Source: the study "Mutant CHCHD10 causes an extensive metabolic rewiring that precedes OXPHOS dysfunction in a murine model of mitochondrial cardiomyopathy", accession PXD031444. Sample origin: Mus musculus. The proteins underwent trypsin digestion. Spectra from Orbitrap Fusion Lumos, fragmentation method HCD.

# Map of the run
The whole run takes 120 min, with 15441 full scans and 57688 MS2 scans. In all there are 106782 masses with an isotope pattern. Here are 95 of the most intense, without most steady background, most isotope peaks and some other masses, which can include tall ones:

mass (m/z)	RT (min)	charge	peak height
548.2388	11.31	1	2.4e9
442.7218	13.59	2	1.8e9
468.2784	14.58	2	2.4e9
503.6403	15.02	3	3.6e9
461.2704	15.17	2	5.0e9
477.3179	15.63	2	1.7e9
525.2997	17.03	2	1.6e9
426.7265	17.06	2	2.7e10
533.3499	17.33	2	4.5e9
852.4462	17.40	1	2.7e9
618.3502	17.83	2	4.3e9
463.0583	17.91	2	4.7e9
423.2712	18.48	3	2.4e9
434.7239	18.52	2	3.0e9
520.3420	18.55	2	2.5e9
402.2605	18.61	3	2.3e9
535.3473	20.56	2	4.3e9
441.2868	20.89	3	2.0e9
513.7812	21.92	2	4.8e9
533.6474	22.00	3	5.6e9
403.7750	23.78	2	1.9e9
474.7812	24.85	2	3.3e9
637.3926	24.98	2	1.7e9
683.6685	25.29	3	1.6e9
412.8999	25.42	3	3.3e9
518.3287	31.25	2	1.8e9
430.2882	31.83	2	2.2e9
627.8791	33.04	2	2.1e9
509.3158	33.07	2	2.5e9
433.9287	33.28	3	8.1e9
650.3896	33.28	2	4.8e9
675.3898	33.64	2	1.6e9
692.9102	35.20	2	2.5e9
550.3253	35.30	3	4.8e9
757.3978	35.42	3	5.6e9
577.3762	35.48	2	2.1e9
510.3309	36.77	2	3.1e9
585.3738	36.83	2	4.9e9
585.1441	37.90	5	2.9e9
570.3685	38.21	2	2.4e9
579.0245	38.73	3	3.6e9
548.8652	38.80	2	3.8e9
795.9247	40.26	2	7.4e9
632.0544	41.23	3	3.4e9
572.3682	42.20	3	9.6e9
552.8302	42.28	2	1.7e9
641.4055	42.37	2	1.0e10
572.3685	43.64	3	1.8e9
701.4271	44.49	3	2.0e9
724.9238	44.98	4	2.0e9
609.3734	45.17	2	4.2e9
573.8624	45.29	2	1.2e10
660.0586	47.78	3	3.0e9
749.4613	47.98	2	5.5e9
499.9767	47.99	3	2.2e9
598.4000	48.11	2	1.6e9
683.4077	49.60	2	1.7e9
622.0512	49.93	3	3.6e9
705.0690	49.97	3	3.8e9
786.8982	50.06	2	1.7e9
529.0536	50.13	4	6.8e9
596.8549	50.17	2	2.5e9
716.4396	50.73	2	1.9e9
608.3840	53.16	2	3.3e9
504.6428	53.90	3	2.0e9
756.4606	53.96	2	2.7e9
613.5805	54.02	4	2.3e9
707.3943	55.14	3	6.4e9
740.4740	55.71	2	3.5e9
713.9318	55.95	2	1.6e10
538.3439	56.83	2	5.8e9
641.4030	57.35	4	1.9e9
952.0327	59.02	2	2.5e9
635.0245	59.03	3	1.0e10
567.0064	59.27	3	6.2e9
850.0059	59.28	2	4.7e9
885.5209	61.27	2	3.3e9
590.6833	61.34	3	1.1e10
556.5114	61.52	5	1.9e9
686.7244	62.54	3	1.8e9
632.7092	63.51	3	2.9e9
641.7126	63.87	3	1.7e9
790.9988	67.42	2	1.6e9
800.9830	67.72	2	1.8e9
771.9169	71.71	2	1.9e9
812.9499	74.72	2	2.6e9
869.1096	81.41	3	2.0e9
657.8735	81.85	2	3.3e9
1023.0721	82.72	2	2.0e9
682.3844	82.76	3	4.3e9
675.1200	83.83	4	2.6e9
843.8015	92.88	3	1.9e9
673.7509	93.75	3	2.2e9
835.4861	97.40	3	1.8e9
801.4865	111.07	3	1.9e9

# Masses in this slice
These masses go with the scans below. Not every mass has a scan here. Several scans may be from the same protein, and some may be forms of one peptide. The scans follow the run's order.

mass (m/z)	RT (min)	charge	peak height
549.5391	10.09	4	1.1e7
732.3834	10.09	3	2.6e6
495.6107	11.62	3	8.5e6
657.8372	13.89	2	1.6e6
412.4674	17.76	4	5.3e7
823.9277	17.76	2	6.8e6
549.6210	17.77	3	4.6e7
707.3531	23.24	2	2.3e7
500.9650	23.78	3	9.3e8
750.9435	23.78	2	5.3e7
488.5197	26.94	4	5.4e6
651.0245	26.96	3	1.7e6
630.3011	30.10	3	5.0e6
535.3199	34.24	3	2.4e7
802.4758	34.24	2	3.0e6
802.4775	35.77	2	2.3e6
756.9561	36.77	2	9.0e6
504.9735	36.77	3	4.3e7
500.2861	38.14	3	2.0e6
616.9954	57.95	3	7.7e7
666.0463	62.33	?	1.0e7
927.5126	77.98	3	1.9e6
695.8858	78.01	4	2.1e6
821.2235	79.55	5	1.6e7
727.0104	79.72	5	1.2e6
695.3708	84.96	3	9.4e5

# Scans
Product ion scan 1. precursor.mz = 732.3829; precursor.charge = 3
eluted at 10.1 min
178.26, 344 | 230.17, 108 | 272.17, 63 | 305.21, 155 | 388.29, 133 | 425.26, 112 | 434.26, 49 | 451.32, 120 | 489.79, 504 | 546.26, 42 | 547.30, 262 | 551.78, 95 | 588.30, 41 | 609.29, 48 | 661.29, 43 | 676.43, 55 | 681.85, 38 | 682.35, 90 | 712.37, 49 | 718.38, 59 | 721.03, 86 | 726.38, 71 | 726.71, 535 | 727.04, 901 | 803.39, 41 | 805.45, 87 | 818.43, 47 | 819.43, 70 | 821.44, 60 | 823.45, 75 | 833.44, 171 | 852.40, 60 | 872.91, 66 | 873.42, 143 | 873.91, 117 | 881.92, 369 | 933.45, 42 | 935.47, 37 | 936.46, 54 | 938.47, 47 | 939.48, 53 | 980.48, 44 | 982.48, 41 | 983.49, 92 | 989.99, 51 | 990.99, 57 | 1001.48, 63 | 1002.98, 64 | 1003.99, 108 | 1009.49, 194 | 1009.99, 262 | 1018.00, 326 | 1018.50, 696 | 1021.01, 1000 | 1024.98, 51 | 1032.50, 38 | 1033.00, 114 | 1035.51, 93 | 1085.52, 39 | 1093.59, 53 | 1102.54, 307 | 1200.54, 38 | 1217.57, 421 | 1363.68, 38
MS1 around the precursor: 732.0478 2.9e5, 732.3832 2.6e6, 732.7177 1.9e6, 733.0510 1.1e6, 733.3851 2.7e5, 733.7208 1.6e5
Assignments:
mz,ion
451.32,y1 +K(tmtpro)
425.26,y4^2 +QNR
489.79,y5^2 +E
1093.59,y6 +D
547.30,y6^2
681.85,y9^2 +GPD
803.39,y11^2 +NE
434.26,b1 +(tmtpro)-E
833.44,b4 +RNE
1102.54,b7 +GPD
551.78,b7^2
1217.57,b8 +D
609.29,b8^2
872.91,b12^2
1085.52,b7-17
1200.54,b8-17
805.45,a4
726.38,prec-18^3
726.71,prec-17^3
305.21,tag ion
727.04,prec-17^3 iso1
Likeliest peptide: (tmtpro)-ERNEGPDDEQNRK(tmtpro)
Assignment confidence: 0.99
Lower-ranked matches: nothing close

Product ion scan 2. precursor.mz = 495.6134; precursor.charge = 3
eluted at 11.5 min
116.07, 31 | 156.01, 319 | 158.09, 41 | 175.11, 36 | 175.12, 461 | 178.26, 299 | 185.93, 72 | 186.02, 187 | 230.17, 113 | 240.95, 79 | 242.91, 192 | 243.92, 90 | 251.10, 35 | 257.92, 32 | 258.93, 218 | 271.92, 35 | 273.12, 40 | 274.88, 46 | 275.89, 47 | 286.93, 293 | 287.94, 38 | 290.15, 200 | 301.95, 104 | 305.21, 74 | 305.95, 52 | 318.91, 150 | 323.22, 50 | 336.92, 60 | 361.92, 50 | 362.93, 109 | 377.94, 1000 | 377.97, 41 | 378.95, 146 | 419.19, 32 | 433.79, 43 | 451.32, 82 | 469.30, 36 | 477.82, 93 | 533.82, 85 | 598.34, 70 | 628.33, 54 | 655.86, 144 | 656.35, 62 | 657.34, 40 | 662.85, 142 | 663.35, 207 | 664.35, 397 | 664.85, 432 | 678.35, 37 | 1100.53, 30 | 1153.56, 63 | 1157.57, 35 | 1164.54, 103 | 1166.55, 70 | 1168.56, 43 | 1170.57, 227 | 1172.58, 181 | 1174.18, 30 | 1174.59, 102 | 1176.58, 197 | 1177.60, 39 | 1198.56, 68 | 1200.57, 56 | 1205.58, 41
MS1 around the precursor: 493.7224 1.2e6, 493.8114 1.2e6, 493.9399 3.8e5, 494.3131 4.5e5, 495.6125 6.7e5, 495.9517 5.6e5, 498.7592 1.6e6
Assignments:
mz,ion
175.12,y1 +R
290.15,y2 +D
419.19,y3 +E
433.79,b2^2 +(tmtpro)-EK(tmtpro)
469.30,b3^2 +A
533.82,b4^2 +E
598.34,b5^2 +E
655.86,b6^2 +D
158.09,y1-17
273.12,y2-17
305.21,tag ion
Likeliest peptide: (tmtpro)-EK(tmtpro)AEEDR
Assignment confidence: 0.90
Lower-ranked matches: nothing close

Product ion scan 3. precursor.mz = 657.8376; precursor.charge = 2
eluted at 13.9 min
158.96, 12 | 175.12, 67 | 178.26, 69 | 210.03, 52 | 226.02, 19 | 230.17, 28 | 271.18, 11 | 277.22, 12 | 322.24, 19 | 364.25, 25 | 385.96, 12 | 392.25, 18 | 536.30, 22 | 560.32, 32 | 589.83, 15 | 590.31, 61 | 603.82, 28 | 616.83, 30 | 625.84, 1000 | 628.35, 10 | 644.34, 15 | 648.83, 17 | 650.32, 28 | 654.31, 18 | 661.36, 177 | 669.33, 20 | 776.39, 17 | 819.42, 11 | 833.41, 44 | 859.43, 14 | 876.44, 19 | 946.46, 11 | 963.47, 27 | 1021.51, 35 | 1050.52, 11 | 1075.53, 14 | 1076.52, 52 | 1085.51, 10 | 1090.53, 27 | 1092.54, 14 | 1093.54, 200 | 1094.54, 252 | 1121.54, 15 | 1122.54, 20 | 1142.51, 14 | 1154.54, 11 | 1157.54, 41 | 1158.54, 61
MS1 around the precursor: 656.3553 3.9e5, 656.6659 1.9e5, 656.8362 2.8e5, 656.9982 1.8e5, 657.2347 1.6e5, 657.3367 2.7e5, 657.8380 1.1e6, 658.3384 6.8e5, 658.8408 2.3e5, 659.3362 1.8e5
Assignments:
mz,ion
175.12,y1 +R
560.32,y6
661.36,y7 +T
776.39,y8 +D
392.25,b1 +(tmtpro)-S
654.31,b3 +M(ox)D
271.18,y2-17
644.34,y7-17
859.43,y9-64
590.31,b3-64
819.42,b6-64
876.44,b7-64
963.47,b8-64
1122.54,b9-18
364.25,a1
625.84,prec-64^2
648.83,prec-18^2
Likeliest peptide: (tmtpro)-SM(ox)DTGAGSIR
Assignment confidence: 0.99
Lower-ranked matches: nothing close

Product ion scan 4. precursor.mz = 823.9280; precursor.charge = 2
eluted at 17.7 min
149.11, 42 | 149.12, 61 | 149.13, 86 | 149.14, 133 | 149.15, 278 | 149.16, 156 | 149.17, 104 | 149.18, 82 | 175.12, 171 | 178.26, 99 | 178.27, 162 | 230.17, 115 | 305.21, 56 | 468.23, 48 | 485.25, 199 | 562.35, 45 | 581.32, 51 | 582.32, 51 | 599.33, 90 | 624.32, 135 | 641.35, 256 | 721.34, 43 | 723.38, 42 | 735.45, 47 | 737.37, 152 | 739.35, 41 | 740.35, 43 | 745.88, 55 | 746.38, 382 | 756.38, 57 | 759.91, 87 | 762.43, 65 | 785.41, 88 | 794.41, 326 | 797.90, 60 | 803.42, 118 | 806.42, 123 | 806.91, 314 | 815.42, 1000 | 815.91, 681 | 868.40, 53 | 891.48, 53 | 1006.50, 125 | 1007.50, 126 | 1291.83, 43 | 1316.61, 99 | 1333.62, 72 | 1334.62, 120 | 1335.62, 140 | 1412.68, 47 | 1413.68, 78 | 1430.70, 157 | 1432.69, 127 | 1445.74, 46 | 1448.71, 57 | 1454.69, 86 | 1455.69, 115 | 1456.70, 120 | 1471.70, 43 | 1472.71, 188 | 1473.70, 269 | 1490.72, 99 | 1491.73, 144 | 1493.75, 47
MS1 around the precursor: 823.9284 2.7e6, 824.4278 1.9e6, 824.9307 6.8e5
Assignments:
mz,ion
175.12,y1 +R
485.25,y3 +YF
641.35,y4 +R
756.38,y5 +D
562.35,b2 +EK(tmtpro)
762.43,b4 +AE
891.48,b5 +E
1006.50,b6 +D
468.23,y3-17
624.32,y4-17
739.35,y5-17
868.40,y6-17
305.21,tag ion
1007.50,b6 iso1
Likeliest peptide: EK(tmtpro)AEEDRYFR
Assignment confidence: 0.99
Lower-ranked matches: nothing close

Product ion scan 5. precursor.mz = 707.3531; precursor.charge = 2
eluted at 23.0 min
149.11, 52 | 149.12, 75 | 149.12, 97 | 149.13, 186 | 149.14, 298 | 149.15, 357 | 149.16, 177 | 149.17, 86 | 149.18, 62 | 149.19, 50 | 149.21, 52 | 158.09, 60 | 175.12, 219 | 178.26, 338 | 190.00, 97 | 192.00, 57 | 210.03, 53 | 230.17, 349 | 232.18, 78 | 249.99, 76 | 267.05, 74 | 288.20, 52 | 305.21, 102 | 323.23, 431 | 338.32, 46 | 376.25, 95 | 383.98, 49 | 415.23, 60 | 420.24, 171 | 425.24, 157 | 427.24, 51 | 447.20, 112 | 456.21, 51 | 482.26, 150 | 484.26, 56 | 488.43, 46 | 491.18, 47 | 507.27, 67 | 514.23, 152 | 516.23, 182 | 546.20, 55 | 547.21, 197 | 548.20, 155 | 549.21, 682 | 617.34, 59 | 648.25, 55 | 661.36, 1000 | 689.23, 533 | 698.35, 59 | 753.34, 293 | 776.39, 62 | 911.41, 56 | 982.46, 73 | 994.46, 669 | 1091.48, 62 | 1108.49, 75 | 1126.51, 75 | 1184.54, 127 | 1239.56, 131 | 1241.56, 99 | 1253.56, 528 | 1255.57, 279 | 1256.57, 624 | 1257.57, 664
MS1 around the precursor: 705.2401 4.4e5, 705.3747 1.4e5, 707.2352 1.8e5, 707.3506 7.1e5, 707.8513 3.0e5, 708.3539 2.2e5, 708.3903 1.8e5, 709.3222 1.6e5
Compared with scan 3, the neutral mass is about 99.03 Da heavier. Recurring here: scan 3's y1, y7 and y8. Moved by the same mass: that scan's b3 to 753.34 (b4 here).
Assignments:
mz,ion
175.12,y1 +R
288.20,y2 +I
661.36,y7
776.39,y8 +D
994.46,y10 +SM
420.24,b1 +(tmtpro)-D
507.27,b2 +S
753.34,b4 +MD
911.41,b6 +TG
982.46,b7 +A
1126.51,b9 +GS
158.09,y1-17
415.23,y4-17
1108.49,b9-18
698.35,prec-18^2
305.21,tag ion
Likeliest peptide: (tmtpro)-DSMDTGAGSIR
Assignment confidence: 0.99
Lower-ranked matches: nothing close

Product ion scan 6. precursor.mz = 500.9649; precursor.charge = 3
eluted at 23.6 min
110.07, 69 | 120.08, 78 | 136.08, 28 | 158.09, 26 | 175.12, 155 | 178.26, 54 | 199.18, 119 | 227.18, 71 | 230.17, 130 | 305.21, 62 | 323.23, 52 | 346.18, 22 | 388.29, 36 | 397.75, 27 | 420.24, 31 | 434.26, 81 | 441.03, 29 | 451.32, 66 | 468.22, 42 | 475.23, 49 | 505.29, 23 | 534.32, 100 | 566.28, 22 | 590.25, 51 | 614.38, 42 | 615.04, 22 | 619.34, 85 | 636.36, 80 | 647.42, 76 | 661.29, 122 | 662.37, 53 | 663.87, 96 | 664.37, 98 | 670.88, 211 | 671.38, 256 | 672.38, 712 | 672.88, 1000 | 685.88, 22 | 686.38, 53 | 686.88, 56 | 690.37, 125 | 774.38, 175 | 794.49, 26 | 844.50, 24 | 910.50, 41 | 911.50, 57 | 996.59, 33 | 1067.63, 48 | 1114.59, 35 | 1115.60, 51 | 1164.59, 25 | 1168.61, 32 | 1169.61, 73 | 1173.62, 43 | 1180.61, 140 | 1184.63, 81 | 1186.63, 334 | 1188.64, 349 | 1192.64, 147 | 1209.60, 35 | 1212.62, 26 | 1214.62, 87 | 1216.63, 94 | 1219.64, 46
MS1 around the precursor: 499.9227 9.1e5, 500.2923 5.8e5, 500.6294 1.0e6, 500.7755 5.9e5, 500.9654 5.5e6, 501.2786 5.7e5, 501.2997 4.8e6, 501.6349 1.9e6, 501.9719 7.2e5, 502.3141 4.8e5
Assignments:
mz,ion
175.12,y1 +R
996.59,y7
1067.63,y8 +A
534.32,y8^2
434.26,b1 +(tmtpro)-E
505.29,b2 +A
619.34,b4 +GG
690.37,b5 +A
158.09,y1-17
647.42,y3-17
794.49,y4-17
397.75,y4-17^2
120.08,immonium F
305.21,tag ion
Likeliest peptide: (tmtpro)-EAGGAFGK(tmtpro)R
Assignment confidence: 0.90
Lower-ranked matches: nothing close

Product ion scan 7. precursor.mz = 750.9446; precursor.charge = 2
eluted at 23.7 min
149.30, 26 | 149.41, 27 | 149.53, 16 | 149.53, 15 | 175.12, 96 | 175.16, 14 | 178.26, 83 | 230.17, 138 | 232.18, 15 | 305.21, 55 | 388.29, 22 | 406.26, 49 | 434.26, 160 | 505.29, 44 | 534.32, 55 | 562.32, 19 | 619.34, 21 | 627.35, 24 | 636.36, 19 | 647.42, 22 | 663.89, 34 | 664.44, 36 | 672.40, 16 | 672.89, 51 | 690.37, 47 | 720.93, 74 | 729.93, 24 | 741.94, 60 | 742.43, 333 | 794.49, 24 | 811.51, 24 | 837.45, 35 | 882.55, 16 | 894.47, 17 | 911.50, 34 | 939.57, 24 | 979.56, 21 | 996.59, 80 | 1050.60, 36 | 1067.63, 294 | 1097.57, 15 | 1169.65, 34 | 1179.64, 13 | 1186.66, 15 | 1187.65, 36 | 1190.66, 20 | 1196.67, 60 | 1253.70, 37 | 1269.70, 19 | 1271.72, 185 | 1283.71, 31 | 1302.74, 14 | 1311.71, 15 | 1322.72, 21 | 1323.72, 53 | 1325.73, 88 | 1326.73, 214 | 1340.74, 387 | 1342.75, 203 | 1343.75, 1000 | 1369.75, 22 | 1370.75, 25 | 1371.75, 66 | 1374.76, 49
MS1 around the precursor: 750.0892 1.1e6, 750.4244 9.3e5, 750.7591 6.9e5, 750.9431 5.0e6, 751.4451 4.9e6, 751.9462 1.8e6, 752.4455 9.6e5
The same neutral mass as scan 6, in a different charge state and at about the same time. The peaks in common include that scan's b1, b2, b4, b5, y1, y7, y8 and y8^2.
Assignments:
mz,ion
175.12,y1 +R
664.44,y3 +GK(tmtpro)
811.51,y4 +F
406.26,y4^2
882.55,y5 +A
939.57,y6 +G
996.59,y7 +G
1067.63,y8 +A
534.32,y8^2
434.26,b1 +(tmtpro)-E
505.29,b2 +A
562.32,b3 +G
619.34,b4 +G
690.37,b5 +A
837.45,b6 +F
894.47,b7 +G
663.89,b8^2 +K(tmtpro)
647.42,y3-17
794.49,y4-17
979.56,y7-17
1050.60,y8-17
741.94,prec-18^2
742.43,prec-17^2
305.21,tag ion
Likeliest peptide: (tmtpro)-EAGGAFGK(tmtpro)R
Assignment confidence: 0.99
Lower-ranked matches: nothing close

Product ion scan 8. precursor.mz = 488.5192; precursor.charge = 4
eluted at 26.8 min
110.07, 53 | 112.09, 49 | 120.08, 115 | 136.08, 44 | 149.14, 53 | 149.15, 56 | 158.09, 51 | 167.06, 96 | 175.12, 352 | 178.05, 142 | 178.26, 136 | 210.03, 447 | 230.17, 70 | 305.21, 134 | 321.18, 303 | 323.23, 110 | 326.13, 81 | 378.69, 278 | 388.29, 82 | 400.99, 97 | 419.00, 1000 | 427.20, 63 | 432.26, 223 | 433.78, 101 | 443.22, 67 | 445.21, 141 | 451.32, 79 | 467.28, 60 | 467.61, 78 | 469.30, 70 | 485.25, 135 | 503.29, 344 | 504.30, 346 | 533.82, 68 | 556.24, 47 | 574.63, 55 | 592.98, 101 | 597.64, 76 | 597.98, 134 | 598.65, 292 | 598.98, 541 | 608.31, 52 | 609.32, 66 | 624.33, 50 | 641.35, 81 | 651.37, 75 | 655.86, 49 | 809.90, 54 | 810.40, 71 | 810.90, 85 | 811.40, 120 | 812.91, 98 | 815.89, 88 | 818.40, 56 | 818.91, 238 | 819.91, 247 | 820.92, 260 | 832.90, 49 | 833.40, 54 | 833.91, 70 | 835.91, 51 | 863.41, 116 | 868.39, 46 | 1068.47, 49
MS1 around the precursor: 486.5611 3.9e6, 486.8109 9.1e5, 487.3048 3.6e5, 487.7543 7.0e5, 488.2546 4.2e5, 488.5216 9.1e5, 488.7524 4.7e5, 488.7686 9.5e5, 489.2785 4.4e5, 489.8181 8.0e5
Against scan 4, the neutral mass is about 304.21 Da heavier. The peaks in common include that scan's y1, y3 and y4.
Assignments:
mz,ion
175.12,y1 +R
485.25,y3 +YF
641.35,y4 +R
321.18,y4^2
378.69,y5^2 +D
443.22,y6^2 +E
433.78,b2^2 +(tmtpro)-EK(tmtpro)
469.30,b3^2 +A
533.82,b4^2 +E
655.86,b6^2 +ED
158.09,y1-17
624.33,y4-17
868.39,y6-17
1068.47,y8-17
112.09,immonium R-17
120.08,immonium F
136.08,immonium Y
305.21,tag ion
Likeliest peptide: (tmtpro)-EK(tmtpro)AEEDRYFR
Assignment confidence: 0.99
Lower-ranked matches: nothing close

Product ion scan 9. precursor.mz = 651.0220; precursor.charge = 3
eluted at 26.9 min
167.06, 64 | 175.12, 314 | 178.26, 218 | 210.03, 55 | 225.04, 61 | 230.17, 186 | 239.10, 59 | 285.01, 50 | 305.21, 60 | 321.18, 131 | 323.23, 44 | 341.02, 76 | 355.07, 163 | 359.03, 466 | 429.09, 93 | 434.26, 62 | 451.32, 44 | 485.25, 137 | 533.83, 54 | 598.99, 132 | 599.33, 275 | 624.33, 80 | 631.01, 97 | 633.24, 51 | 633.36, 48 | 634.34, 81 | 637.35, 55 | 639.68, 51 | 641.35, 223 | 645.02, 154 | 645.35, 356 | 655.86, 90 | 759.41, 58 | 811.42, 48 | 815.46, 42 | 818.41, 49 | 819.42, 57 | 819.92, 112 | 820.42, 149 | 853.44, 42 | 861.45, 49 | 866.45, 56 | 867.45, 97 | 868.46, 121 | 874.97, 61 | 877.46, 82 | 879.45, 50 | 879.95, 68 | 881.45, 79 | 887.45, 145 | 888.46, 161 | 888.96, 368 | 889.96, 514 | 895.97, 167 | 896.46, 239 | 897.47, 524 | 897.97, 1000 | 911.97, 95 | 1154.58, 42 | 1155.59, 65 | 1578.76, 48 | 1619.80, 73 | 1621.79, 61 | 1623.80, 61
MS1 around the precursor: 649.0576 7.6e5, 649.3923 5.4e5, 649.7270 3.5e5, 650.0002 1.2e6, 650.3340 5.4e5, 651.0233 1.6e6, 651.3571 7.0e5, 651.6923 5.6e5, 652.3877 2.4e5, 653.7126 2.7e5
The same neutral mass as scan 8, at another charge and at about the same time. The peaks in common include that scan's b4^2, b6^2, y1, y3, y4 and y4^2.
Assignments:
mz,ion
175.12,y1 +R
485.25,y3 +YF
641.35,y4 +R
321.18,y4^2
759.41,y9^2
434.26,b1 +(tmtpro)-E
533.83,b4^2 +K(tmtpro)AE
655.86,b6^2 +ED
624.33,y4-17
645.02,prec-18^3
645.35,prec-17^3
305.21,tag ion
Likeliest peptide: (tmtpro)-EK(tmtpro)AEEDRYFR
Assignment confidence: 0.99
Lower-ranked matches: nothing close

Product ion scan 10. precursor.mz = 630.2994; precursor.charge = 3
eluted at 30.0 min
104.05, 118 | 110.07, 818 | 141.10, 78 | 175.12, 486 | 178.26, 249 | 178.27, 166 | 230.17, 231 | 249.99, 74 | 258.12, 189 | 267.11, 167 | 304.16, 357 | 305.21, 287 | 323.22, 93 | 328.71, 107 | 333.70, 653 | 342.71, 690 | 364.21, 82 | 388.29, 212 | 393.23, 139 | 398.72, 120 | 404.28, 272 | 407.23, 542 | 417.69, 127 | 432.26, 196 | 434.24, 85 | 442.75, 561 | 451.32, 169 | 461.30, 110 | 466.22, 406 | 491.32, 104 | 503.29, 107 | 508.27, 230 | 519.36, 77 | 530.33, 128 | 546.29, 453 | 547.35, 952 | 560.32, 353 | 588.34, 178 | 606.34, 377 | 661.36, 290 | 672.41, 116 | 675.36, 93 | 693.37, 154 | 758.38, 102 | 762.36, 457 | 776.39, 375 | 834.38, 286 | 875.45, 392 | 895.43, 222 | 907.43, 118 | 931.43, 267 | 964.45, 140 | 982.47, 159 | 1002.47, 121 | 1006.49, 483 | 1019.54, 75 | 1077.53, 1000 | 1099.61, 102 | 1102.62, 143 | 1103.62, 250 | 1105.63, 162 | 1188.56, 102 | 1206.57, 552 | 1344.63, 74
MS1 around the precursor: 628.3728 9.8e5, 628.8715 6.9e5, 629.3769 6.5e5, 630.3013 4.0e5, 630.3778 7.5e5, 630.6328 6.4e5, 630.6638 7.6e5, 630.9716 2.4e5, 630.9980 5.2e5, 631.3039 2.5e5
Against scan 5, the neutral mass is about 475.18 Da heavier. Recurring here: that scan's y1, y7 and y8. Shifted by that mass: that scan's b1 to 895.43 (b6 here), b2 to 982.47 (b7 here).
Assignments:
mz,ion
175.12,y1 +R
432.26,y4 +GSI
503.29,y5 +A
560.32,y6 +G
661.36,y7 +T
776.39,y8 +D
907.43,y9 +M
404.28,b1 +(tmtpro)-V
491.32,b2 +S
606.34,b3 +D
693.37,b4 +S
895.43,b6 +SD
982.47,b7 +S
758.38,y8-18
588.34,b3-18
675.36,b4-18
964.45,b7-18
104.05,immonium M
305.21,tag ion
Likeliest peptide: (tmtpro)-VSDSSDSMDTGAGSIR
Assignment confidence: 0.99
Lower-ranked matches: nothing close

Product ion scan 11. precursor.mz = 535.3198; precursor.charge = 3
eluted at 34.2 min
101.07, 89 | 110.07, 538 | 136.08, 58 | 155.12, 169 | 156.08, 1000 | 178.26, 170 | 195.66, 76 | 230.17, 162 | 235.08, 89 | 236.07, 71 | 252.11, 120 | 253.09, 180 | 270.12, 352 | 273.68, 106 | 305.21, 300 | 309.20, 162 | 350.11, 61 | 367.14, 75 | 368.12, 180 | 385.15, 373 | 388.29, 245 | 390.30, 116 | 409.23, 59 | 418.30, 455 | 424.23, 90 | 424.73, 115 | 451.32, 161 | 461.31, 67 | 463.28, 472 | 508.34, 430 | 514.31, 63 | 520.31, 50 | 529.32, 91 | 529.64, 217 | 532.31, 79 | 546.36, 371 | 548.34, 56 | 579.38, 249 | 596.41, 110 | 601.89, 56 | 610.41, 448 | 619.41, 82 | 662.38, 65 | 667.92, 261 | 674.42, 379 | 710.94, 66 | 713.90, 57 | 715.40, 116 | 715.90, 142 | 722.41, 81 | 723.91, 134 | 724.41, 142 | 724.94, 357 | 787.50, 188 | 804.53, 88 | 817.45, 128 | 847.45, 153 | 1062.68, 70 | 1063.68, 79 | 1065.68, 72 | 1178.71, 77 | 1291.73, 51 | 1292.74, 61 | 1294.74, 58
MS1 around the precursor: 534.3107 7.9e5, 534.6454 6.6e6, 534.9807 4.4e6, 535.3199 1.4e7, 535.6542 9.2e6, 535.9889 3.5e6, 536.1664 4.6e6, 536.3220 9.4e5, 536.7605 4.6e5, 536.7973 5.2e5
Assignments:
mz,ion
156.08,y1 +H
270.12,y2 +N
385.15,y3 +N(deam)
817.45,y4 +K(tmtpro)
409.23,y4^2
418.30,b1 +(tmtpro)-I
546.36,b2 +Q
674.42,b3 +Q
787.50,b4 +L
610.41,b5^2 +K(tmtpro)
667.92,b6^2 +N(deam)
724.94,b7^2 +N
252.11,y2-18
253.09,y2-17
367.14,y3-18
368.12,y3-17
601.89,b5-17^2
390.30,a1
529.32,prec-18^3
529.64,prec-17^3
548.34,internal-K(tmtpro)N(deam)
662.38,internal-K(tmtpro)N(deam)N
101.07,immonium Q
110.07,immonium H
305.21,tag ion
Likeliest peptide: (tmtpro)-IQQLK(tmtpro)N(deam)NH
Assignment confidence: 0.99
Lower-ranked matches: nothing close

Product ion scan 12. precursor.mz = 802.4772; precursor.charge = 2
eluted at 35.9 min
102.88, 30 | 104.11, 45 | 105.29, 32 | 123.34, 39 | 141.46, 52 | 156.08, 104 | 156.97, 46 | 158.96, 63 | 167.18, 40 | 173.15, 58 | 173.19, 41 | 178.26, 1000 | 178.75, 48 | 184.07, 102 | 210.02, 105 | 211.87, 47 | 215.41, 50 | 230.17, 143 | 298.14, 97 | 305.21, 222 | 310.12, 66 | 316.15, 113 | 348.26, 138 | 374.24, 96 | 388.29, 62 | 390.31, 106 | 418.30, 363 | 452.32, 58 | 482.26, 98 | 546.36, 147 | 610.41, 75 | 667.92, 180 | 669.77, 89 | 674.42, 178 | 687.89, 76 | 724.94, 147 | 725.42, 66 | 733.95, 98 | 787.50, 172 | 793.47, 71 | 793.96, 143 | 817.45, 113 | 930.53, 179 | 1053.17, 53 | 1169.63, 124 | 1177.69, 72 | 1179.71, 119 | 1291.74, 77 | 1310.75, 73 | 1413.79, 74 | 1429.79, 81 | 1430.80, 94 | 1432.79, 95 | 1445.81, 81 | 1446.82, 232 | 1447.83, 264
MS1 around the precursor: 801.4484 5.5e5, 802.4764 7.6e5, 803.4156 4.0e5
The same neutral mass as scan 11, in a different charge state, but 2 min later. A modification may sit on another residue here, which would move the fragments between the two sites. Shared peaks include scan 11's b1, b2, b3, b4, b5^2, b7^2, y1 and y4.
Assignments:
mz,ion
156.08,y1 +H
817.45,y4 +K(tmtpro)NN(deam)
930.53,y5 +L
418.30,b1 +(tmtpro)-I
546.36,b2 +Q
674.42,b3 +Q
787.50,b4 +L
610.41,b5^2 +K(tmtpro)
724.94,b7^2 +NN(deam)
1169.63,y7-17
390.31,a1
793.47,prec-18^2
793.96,prec-17^2
305.21,tag ion
Likeliest peptide: (tmtpro)-IQQLK(tmtpro)NN(deam)H
Assignment confidence: 0.50
Lower-ranked matches: (tmtpro)-IQQLK(tmtpro)N(deam)NH [0.45]

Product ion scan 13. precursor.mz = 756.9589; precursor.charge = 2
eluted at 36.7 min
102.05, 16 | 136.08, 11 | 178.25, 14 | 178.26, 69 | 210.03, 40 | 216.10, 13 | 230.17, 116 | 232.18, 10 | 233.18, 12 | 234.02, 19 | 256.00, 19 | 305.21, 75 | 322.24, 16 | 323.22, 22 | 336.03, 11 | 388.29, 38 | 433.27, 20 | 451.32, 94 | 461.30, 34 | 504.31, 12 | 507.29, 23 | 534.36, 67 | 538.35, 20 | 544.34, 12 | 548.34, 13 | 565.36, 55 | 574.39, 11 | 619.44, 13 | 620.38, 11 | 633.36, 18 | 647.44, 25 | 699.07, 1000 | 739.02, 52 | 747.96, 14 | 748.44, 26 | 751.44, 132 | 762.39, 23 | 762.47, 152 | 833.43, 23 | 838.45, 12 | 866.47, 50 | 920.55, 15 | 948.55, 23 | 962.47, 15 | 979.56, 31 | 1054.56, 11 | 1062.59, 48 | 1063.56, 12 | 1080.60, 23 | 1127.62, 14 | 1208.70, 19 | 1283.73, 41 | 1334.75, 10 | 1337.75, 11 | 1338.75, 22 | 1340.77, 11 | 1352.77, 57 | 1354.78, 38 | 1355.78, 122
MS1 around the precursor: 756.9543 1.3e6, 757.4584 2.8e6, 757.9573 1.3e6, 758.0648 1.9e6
Assignments:
mz,ion
451.32,y1 +K(tmtpro)
565.36,y2 +N
751.44,y3 +W
866.47,y4 +D
979.56,y5 +I
534.36,b2 +TK(tmtpro)
647.44,b3 +I
762.47,b4 +D
948.55,b5 +W
1062.59,b6 +N
548.34,y2-17
619.44,a3
920.55,a5
748.44,prec-17^2
305.21,tag ion
Likeliest peptide: TK(tmtpro)IDWNK(tmtpro)
Assignment confidence: 0.99
Lower-ranked matches: nothing close

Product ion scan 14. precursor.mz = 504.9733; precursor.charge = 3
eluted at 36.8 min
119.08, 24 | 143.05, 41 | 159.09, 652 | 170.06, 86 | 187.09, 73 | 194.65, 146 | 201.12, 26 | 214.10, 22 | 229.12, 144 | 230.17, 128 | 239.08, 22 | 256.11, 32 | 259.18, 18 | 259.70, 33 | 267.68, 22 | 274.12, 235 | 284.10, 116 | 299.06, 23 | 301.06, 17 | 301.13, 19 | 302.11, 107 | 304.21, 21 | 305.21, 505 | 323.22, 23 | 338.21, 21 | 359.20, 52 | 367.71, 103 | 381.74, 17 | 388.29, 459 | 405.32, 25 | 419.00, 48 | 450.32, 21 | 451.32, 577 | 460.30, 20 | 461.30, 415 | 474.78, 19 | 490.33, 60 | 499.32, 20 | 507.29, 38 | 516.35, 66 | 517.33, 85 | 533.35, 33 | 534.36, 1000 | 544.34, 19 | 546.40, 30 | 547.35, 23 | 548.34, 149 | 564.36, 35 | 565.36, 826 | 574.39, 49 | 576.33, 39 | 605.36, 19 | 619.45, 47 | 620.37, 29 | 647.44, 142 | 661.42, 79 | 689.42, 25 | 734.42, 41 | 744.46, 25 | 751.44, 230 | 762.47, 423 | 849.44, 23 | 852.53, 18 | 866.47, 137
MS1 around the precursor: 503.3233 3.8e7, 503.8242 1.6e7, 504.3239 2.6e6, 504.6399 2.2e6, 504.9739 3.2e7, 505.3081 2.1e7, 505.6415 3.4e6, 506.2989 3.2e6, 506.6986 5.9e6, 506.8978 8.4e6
Same neutral mass as scan 13, at another charge and at about the same time. Recurring here: that scan's b2, b3, b4, y1, y2, y3 and y4.
Assignments:
mz,ion
451.32,y1 +K(tmtpro)
565.36,y2 +N
751.44,y3 +W
866.47,y4 +D
534.36,b2 +TK(tmtpro)
267.68,b2^2
647.44,b3 +I
762.47,b4 +D
381.74,b4^2
474.78,b5^2 +W
547.35,y2-18
548.34,y2-17
734.42,y3-17
367.71,y3-17^2
849.44,y4-17
516.35,b2-18
517.33,b2-17
744.46,b4-18
619.45,a3
201.12,internal-ID-28
229.12,internal-ID
274.12,internal-DW-28
301.13,internal-WN
302.11,internal-DW
546.40,internal-K(tmtpro)I
661.42,internal-K(tmtpro)ID
159.09,immonium W
305.21,tag ion
Likeliest peptide: TK(tmtpro)IDWNK(tmtpro)
Assignment confidence: 0.98
Lower-ranked matches: nothing close

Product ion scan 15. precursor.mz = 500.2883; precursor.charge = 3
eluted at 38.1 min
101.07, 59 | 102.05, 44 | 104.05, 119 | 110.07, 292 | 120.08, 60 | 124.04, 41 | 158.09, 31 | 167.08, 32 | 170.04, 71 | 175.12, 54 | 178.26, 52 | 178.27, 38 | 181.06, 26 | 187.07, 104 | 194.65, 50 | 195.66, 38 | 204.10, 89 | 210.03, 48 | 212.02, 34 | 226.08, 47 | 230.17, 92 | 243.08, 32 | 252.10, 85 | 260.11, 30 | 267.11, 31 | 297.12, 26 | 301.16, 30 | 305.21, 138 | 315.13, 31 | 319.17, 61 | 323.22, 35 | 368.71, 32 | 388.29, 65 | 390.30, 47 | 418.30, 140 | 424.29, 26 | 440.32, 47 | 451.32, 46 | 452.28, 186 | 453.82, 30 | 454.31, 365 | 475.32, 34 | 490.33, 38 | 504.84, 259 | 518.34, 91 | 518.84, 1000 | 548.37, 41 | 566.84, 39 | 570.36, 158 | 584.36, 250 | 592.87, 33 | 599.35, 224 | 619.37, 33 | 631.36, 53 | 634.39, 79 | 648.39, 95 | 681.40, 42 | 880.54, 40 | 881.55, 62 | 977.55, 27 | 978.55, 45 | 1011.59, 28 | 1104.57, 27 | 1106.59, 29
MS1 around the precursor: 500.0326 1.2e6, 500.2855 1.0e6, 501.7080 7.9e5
Assignments:
mz,ion
204.10,y2 +NA
418.30,b1 +(tmtpro)-I
475.32,b2 +G
454.31,b3^2 +K(tmtpro)
518.84,b4^2 +E
584.36,b5^2 +M
648.39,b6^2 +Q
187.07,y2-17
315.13,y3-17
390.30,a1
260.11,internal-MQ
490.33,internal-GK(tmtpro)
619.37,internal-GK(tmtpro)E
101.07,immonium Q
102.05,immonium E
104.05,immonium M
305.21,tag ion
Likeliest peptide: (tmtpro)-IGK(tmtpro)EMQNA
Assignment confidence: 0.95
Lower-ranked matches: nothing close

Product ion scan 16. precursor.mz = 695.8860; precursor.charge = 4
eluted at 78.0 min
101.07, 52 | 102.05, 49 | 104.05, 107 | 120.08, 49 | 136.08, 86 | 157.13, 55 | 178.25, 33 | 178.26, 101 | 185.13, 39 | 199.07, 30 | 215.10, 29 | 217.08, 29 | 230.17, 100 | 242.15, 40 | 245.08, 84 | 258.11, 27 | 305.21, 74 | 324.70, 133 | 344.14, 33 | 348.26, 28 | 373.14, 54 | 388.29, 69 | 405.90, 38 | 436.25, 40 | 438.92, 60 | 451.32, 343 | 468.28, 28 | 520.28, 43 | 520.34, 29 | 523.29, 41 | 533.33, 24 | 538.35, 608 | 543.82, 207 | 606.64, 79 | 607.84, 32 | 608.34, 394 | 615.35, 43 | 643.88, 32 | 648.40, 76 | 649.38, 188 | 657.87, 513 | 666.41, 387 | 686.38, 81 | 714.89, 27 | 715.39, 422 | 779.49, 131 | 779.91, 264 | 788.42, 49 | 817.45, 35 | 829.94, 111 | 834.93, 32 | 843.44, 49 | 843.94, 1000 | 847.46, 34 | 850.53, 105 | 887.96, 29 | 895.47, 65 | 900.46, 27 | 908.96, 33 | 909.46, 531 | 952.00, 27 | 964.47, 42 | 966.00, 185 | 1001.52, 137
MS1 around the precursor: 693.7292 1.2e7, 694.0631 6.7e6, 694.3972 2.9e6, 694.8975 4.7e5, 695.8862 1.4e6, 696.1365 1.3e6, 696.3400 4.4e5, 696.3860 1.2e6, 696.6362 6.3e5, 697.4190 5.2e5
Assignments:
mz,ion
451.32,y1 +K(tmtpro)
538.35,y2 +S
666.41,y3 +Q
779.49,y4 +I
850.53,y5 +A
436.25,b1 +(tmtpro)-M
523.29,b2 +S
543.82,b4^2 +MK(tmtpro)
608.34,b5^2 +E
657.87,b6^2 +V
715.39,b7^2 +D
779.91,b8^2 +E
843.94,b9^2 +Q
909.46,b10^2 +M
966.00,b11^2 +L
1001.52,b12^2 +A
520.34,y2-18
648.40,y3-18
649.38,y3-17
324.70,y3-18^2
834.93,b9-18^2
900.46,b10-18^2
157.13,internal-LA-28
185.13,internal-LA
215.10,internal-VD
217.08,internal-DE-28
242.15,internal-IQ
245.08,internal-DE
258.11,internal-EQ
344.14,internal-EVD
373.14,internal-DEQ
101.07,immonium Q
102.05,immonium E
104.05,immonium M
305.21,tag ion
Likeliest peptide: (tmtpro)-MSMK(tmtpro)EVDEQMLAIQSK(tmtpro)
Assignment confidence: 0.99
Lower-ranked matches: nothing close

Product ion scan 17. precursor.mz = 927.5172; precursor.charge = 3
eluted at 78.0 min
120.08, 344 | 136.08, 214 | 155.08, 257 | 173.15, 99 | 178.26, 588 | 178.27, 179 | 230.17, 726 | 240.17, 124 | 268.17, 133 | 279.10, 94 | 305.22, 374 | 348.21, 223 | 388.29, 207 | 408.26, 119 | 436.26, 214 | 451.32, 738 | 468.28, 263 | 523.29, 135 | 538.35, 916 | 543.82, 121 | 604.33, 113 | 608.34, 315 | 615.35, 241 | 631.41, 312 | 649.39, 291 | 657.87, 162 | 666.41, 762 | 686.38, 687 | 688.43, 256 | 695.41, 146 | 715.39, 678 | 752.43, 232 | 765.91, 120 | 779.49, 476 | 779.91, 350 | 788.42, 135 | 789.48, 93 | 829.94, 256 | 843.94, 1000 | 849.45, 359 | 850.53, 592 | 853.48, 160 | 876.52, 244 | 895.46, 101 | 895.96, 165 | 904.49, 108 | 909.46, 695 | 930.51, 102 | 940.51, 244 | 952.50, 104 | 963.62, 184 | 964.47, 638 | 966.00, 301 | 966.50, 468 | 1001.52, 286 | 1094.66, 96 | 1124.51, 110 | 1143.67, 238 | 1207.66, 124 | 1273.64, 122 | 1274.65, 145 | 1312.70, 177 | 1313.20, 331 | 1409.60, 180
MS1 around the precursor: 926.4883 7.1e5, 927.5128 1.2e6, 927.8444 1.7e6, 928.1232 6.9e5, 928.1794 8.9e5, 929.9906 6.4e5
Same neutral mass as scan 16, in a different charge state and at about the same time. Shared peaks include scan 16's b10^2, b11^2, b12^2, y1, y2, y3, y4 and y5.
Assignments:
mz,ion
451.32,y1 +K(tmtpro)
538.35,y2 +S
666.41,y3 +Q
779.49,y4 +I
850.53,y5 +A
963.62,y6 +L
1094.66,y7 +M
436.26,b1 +(tmtpro)-M
523.29,b2 +S
543.82,b4^2 +MK(tmtpro)
608.34,b5^2 +E
657.87,b6^2 +V
715.39,b7^2 +D
779.91,b8^2 +E
843.94,b9^2 +Q
909.46,b10^2 +M
966.00,b11^2 +L
1001.52,b12^2 +A
649.39,y3-17
408.26,a1
305.22,tag ion
966.50,b11^2 iso1
Likeliest peptide: (tmtpro)-MSMK(tmtpro)EVDEQMLAIQSK(tmtpro)
Assignment confidence: 0.90
Lower-ranked matches: nothing close
Probably co-isolated: (tmtpro)-YFAYDC(cam)ESSFPGISTGPM(ox)K(tmtpro) (3+), giving b2 615.35, b3 686.38, y3 695.41, y4 752.43, b4 849.45, y5 853.48, y6 940.51, b5 964.47, b6 1124.51, y9 1207.66

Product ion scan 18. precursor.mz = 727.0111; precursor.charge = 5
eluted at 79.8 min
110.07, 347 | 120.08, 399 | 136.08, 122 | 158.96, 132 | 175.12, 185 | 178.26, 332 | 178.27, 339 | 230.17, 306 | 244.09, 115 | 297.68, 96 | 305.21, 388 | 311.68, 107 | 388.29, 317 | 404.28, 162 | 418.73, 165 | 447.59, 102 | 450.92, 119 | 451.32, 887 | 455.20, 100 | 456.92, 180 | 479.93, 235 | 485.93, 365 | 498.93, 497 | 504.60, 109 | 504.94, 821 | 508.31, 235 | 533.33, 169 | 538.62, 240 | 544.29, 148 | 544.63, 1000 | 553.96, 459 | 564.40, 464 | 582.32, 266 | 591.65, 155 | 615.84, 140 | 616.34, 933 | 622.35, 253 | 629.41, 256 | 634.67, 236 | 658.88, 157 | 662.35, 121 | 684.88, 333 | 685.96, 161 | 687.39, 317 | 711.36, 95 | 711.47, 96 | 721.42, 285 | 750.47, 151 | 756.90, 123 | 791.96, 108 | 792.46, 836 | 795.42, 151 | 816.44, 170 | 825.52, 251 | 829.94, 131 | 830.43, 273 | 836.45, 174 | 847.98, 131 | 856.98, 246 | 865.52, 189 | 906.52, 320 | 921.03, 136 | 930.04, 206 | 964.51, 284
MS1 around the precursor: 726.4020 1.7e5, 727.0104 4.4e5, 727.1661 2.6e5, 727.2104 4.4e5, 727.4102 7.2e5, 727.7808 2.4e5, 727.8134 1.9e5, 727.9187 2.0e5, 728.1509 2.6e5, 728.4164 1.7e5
Assignments:
mz,ion
451.32,y1 +K(tmtpro)
564.40,y2 +L
711.47,y3 +F
825.52,y4 +N
629.41,y5^2 +K(tmtpro)
685.96,y6^2 +L
750.47,y7^2 +E
865.52,y9^2 +TE
930.04,y10^2 +E
508.31,b3^2 +(tmtpro)-K(tmtpro)YD
616.34,b5^2 +TD
684.88,b6^2 +H
456.92,b6^3
485.93,b7^3 +S
756.90,b8^2 +G
504.94,b8^3
830.43,b9^2 +F
553.96,b9^3
591.65,b10^3 +I
634.67,b11^3 +E
711.36,b13^3 +TE
921.03,y10-18^2
110.07,immonium H
120.08,immonium F
136.08,immonium Y
305.21,tag ion
Likeliest peptide: (tmtpro)-K(tmtpro)YDTDHSGFIETEELK(tmtpro)NFLK(tmtpro)
Assignment confidence: 0.99
Lower-ranked matches: nothing close

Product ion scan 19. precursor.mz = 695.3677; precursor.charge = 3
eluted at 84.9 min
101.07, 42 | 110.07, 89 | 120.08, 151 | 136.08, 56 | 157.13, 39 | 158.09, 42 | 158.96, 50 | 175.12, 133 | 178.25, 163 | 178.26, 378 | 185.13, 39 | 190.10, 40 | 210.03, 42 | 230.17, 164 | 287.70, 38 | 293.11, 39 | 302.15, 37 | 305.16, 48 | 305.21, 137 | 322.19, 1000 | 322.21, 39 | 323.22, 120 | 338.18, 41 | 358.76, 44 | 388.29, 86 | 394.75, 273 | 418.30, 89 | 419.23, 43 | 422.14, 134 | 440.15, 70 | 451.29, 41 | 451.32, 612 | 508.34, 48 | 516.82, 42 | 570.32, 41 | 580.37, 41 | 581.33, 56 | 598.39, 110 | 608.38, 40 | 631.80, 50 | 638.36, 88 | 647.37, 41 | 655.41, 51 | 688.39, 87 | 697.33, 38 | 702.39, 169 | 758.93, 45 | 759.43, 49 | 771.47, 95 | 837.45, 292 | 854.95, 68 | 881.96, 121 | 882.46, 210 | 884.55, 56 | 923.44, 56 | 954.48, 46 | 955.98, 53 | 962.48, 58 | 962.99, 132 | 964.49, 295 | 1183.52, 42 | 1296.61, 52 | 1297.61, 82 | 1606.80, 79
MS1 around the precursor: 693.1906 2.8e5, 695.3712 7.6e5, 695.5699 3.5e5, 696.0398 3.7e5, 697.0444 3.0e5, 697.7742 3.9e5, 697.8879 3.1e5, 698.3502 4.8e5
Assignments:
mz,ion
175.12,y1 +R
322.19,y2 +F
923.44,y7
1183.52,y9 +ME
1296.61,y10 +I
418.30,b1 +(tmtpro)-I
287.70,b2^2 +R
394.75,b4^2 +VD
516.82,b6^2 +IM
581.33,b7^2 +E
638.36,b8^2 +N
702.39,b9^2 +Q
758.93,b10^2 +I
881.96,b12^2 +MD
158.09,y1-17
305.16,y2-17
771.47,b4-17
884.55,b5-17
101.07,immonium Q
120.08,immonium F
305.21,tag ion
759.43,b10^2 iso1
882.46,b12^2 iso1
1297.61,y10 iso1
Likeliest peptide: (tmtpro)-IRVDIMENQIMDFR
Assignment confidence: 0.99
Lower-ranked matches: nothing close

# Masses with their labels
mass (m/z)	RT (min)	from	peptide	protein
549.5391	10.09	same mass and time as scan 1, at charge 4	(tmtpro)-ERNEGPDDEQNRK(tmtpro)	Palmd
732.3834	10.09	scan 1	(tmtpro)-ERNEGPDDEQNRK(tmtpro)	Palmd
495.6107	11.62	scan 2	(tmtpro)-EK(tmtpro)AEEDR	Atp5if1
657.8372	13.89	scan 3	(tmtpro)-SM(ox)DTGAGSIR	Atp5if1
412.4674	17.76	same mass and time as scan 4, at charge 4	EK(tmtpro)AEEDRYFR	Atp5if1
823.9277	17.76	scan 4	EK(tmtpro)AEEDRYFR	Atp5if1
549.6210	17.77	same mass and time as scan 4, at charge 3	EK(tmtpro)AEEDRYFR	Atp5if1
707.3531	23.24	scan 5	(tmtpro)-DSMDTGAGSIR	Atp5if1
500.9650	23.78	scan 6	(tmtpro)-EAGGAFGK(tmtpro)R	Atp5if1
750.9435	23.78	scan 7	(tmtpro)-EAGGAFGK(tmtpro)R	Atp5if1
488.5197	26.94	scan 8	(tmtpro)-EK(tmtpro)AEEDRYFR	Atp5if1
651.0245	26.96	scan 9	(tmtpro)-EK(tmtpro)AEEDRYFR	Atp5if1
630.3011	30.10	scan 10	(tmtpro)-VSDSSDSMDTGAGSIR	Atp5if1
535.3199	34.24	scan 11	(tmtpro)-IQQLK(tmtpro)N(deam)NH	Atp5if1
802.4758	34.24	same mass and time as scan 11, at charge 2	(tmtpro)-IQQLK(tmtpro)N(deam)NH	Atp5if1
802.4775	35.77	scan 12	(tmtpro)-IQQLK(tmtpro)NN(deam)H (site uncertain)	Atp5if1
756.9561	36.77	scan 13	TK(tmtpro)IDWNK(tmtpro)	Capza2 (or a close relative)
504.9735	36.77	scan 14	TK(tmtpro)IDWNK(tmtpro)	Capza2 (or a close relative)
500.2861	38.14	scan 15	(tmtpro)-IGK(tmtpro)EMQNA	Capza2 (or a close relative)
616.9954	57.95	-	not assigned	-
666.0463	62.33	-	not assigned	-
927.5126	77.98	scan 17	(tmtpro)-MSMK(tmtpro)EVDEQMLAIQSK(tmtpro)	Tubb3
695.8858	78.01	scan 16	(tmtpro)-MSMK(tmtpro)EVDEQMLAIQSK(tmtpro)	Tubb3
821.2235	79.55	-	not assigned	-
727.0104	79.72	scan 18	(tmtpro)-K(tmtpro)YDTDHSGFIETEELK(tmtpro)NFLK(tmtpro)	Calb1
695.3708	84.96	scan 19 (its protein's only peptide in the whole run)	(tmtpro)-IRVDIMENQIMDFR	Gstm5 (rests on one peptide)

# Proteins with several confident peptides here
- Scans 2, 3, 4, 5, 6, 7, 8, 9, 10, 11 and 12: 7 peptides of ATPase inhibitor, mitochondrial (Atp5if1, O35143). These scans cover residues 26-60 and 99-106 of its 106 residues.
- Scans 13, 14 and 15: 2 peptides of F-actin-capping protein subunit alpha-2 (Capza2, P47754). These scans cover residues 267-273 and 279-286 of its 286 residues. Each could also come from a close relative.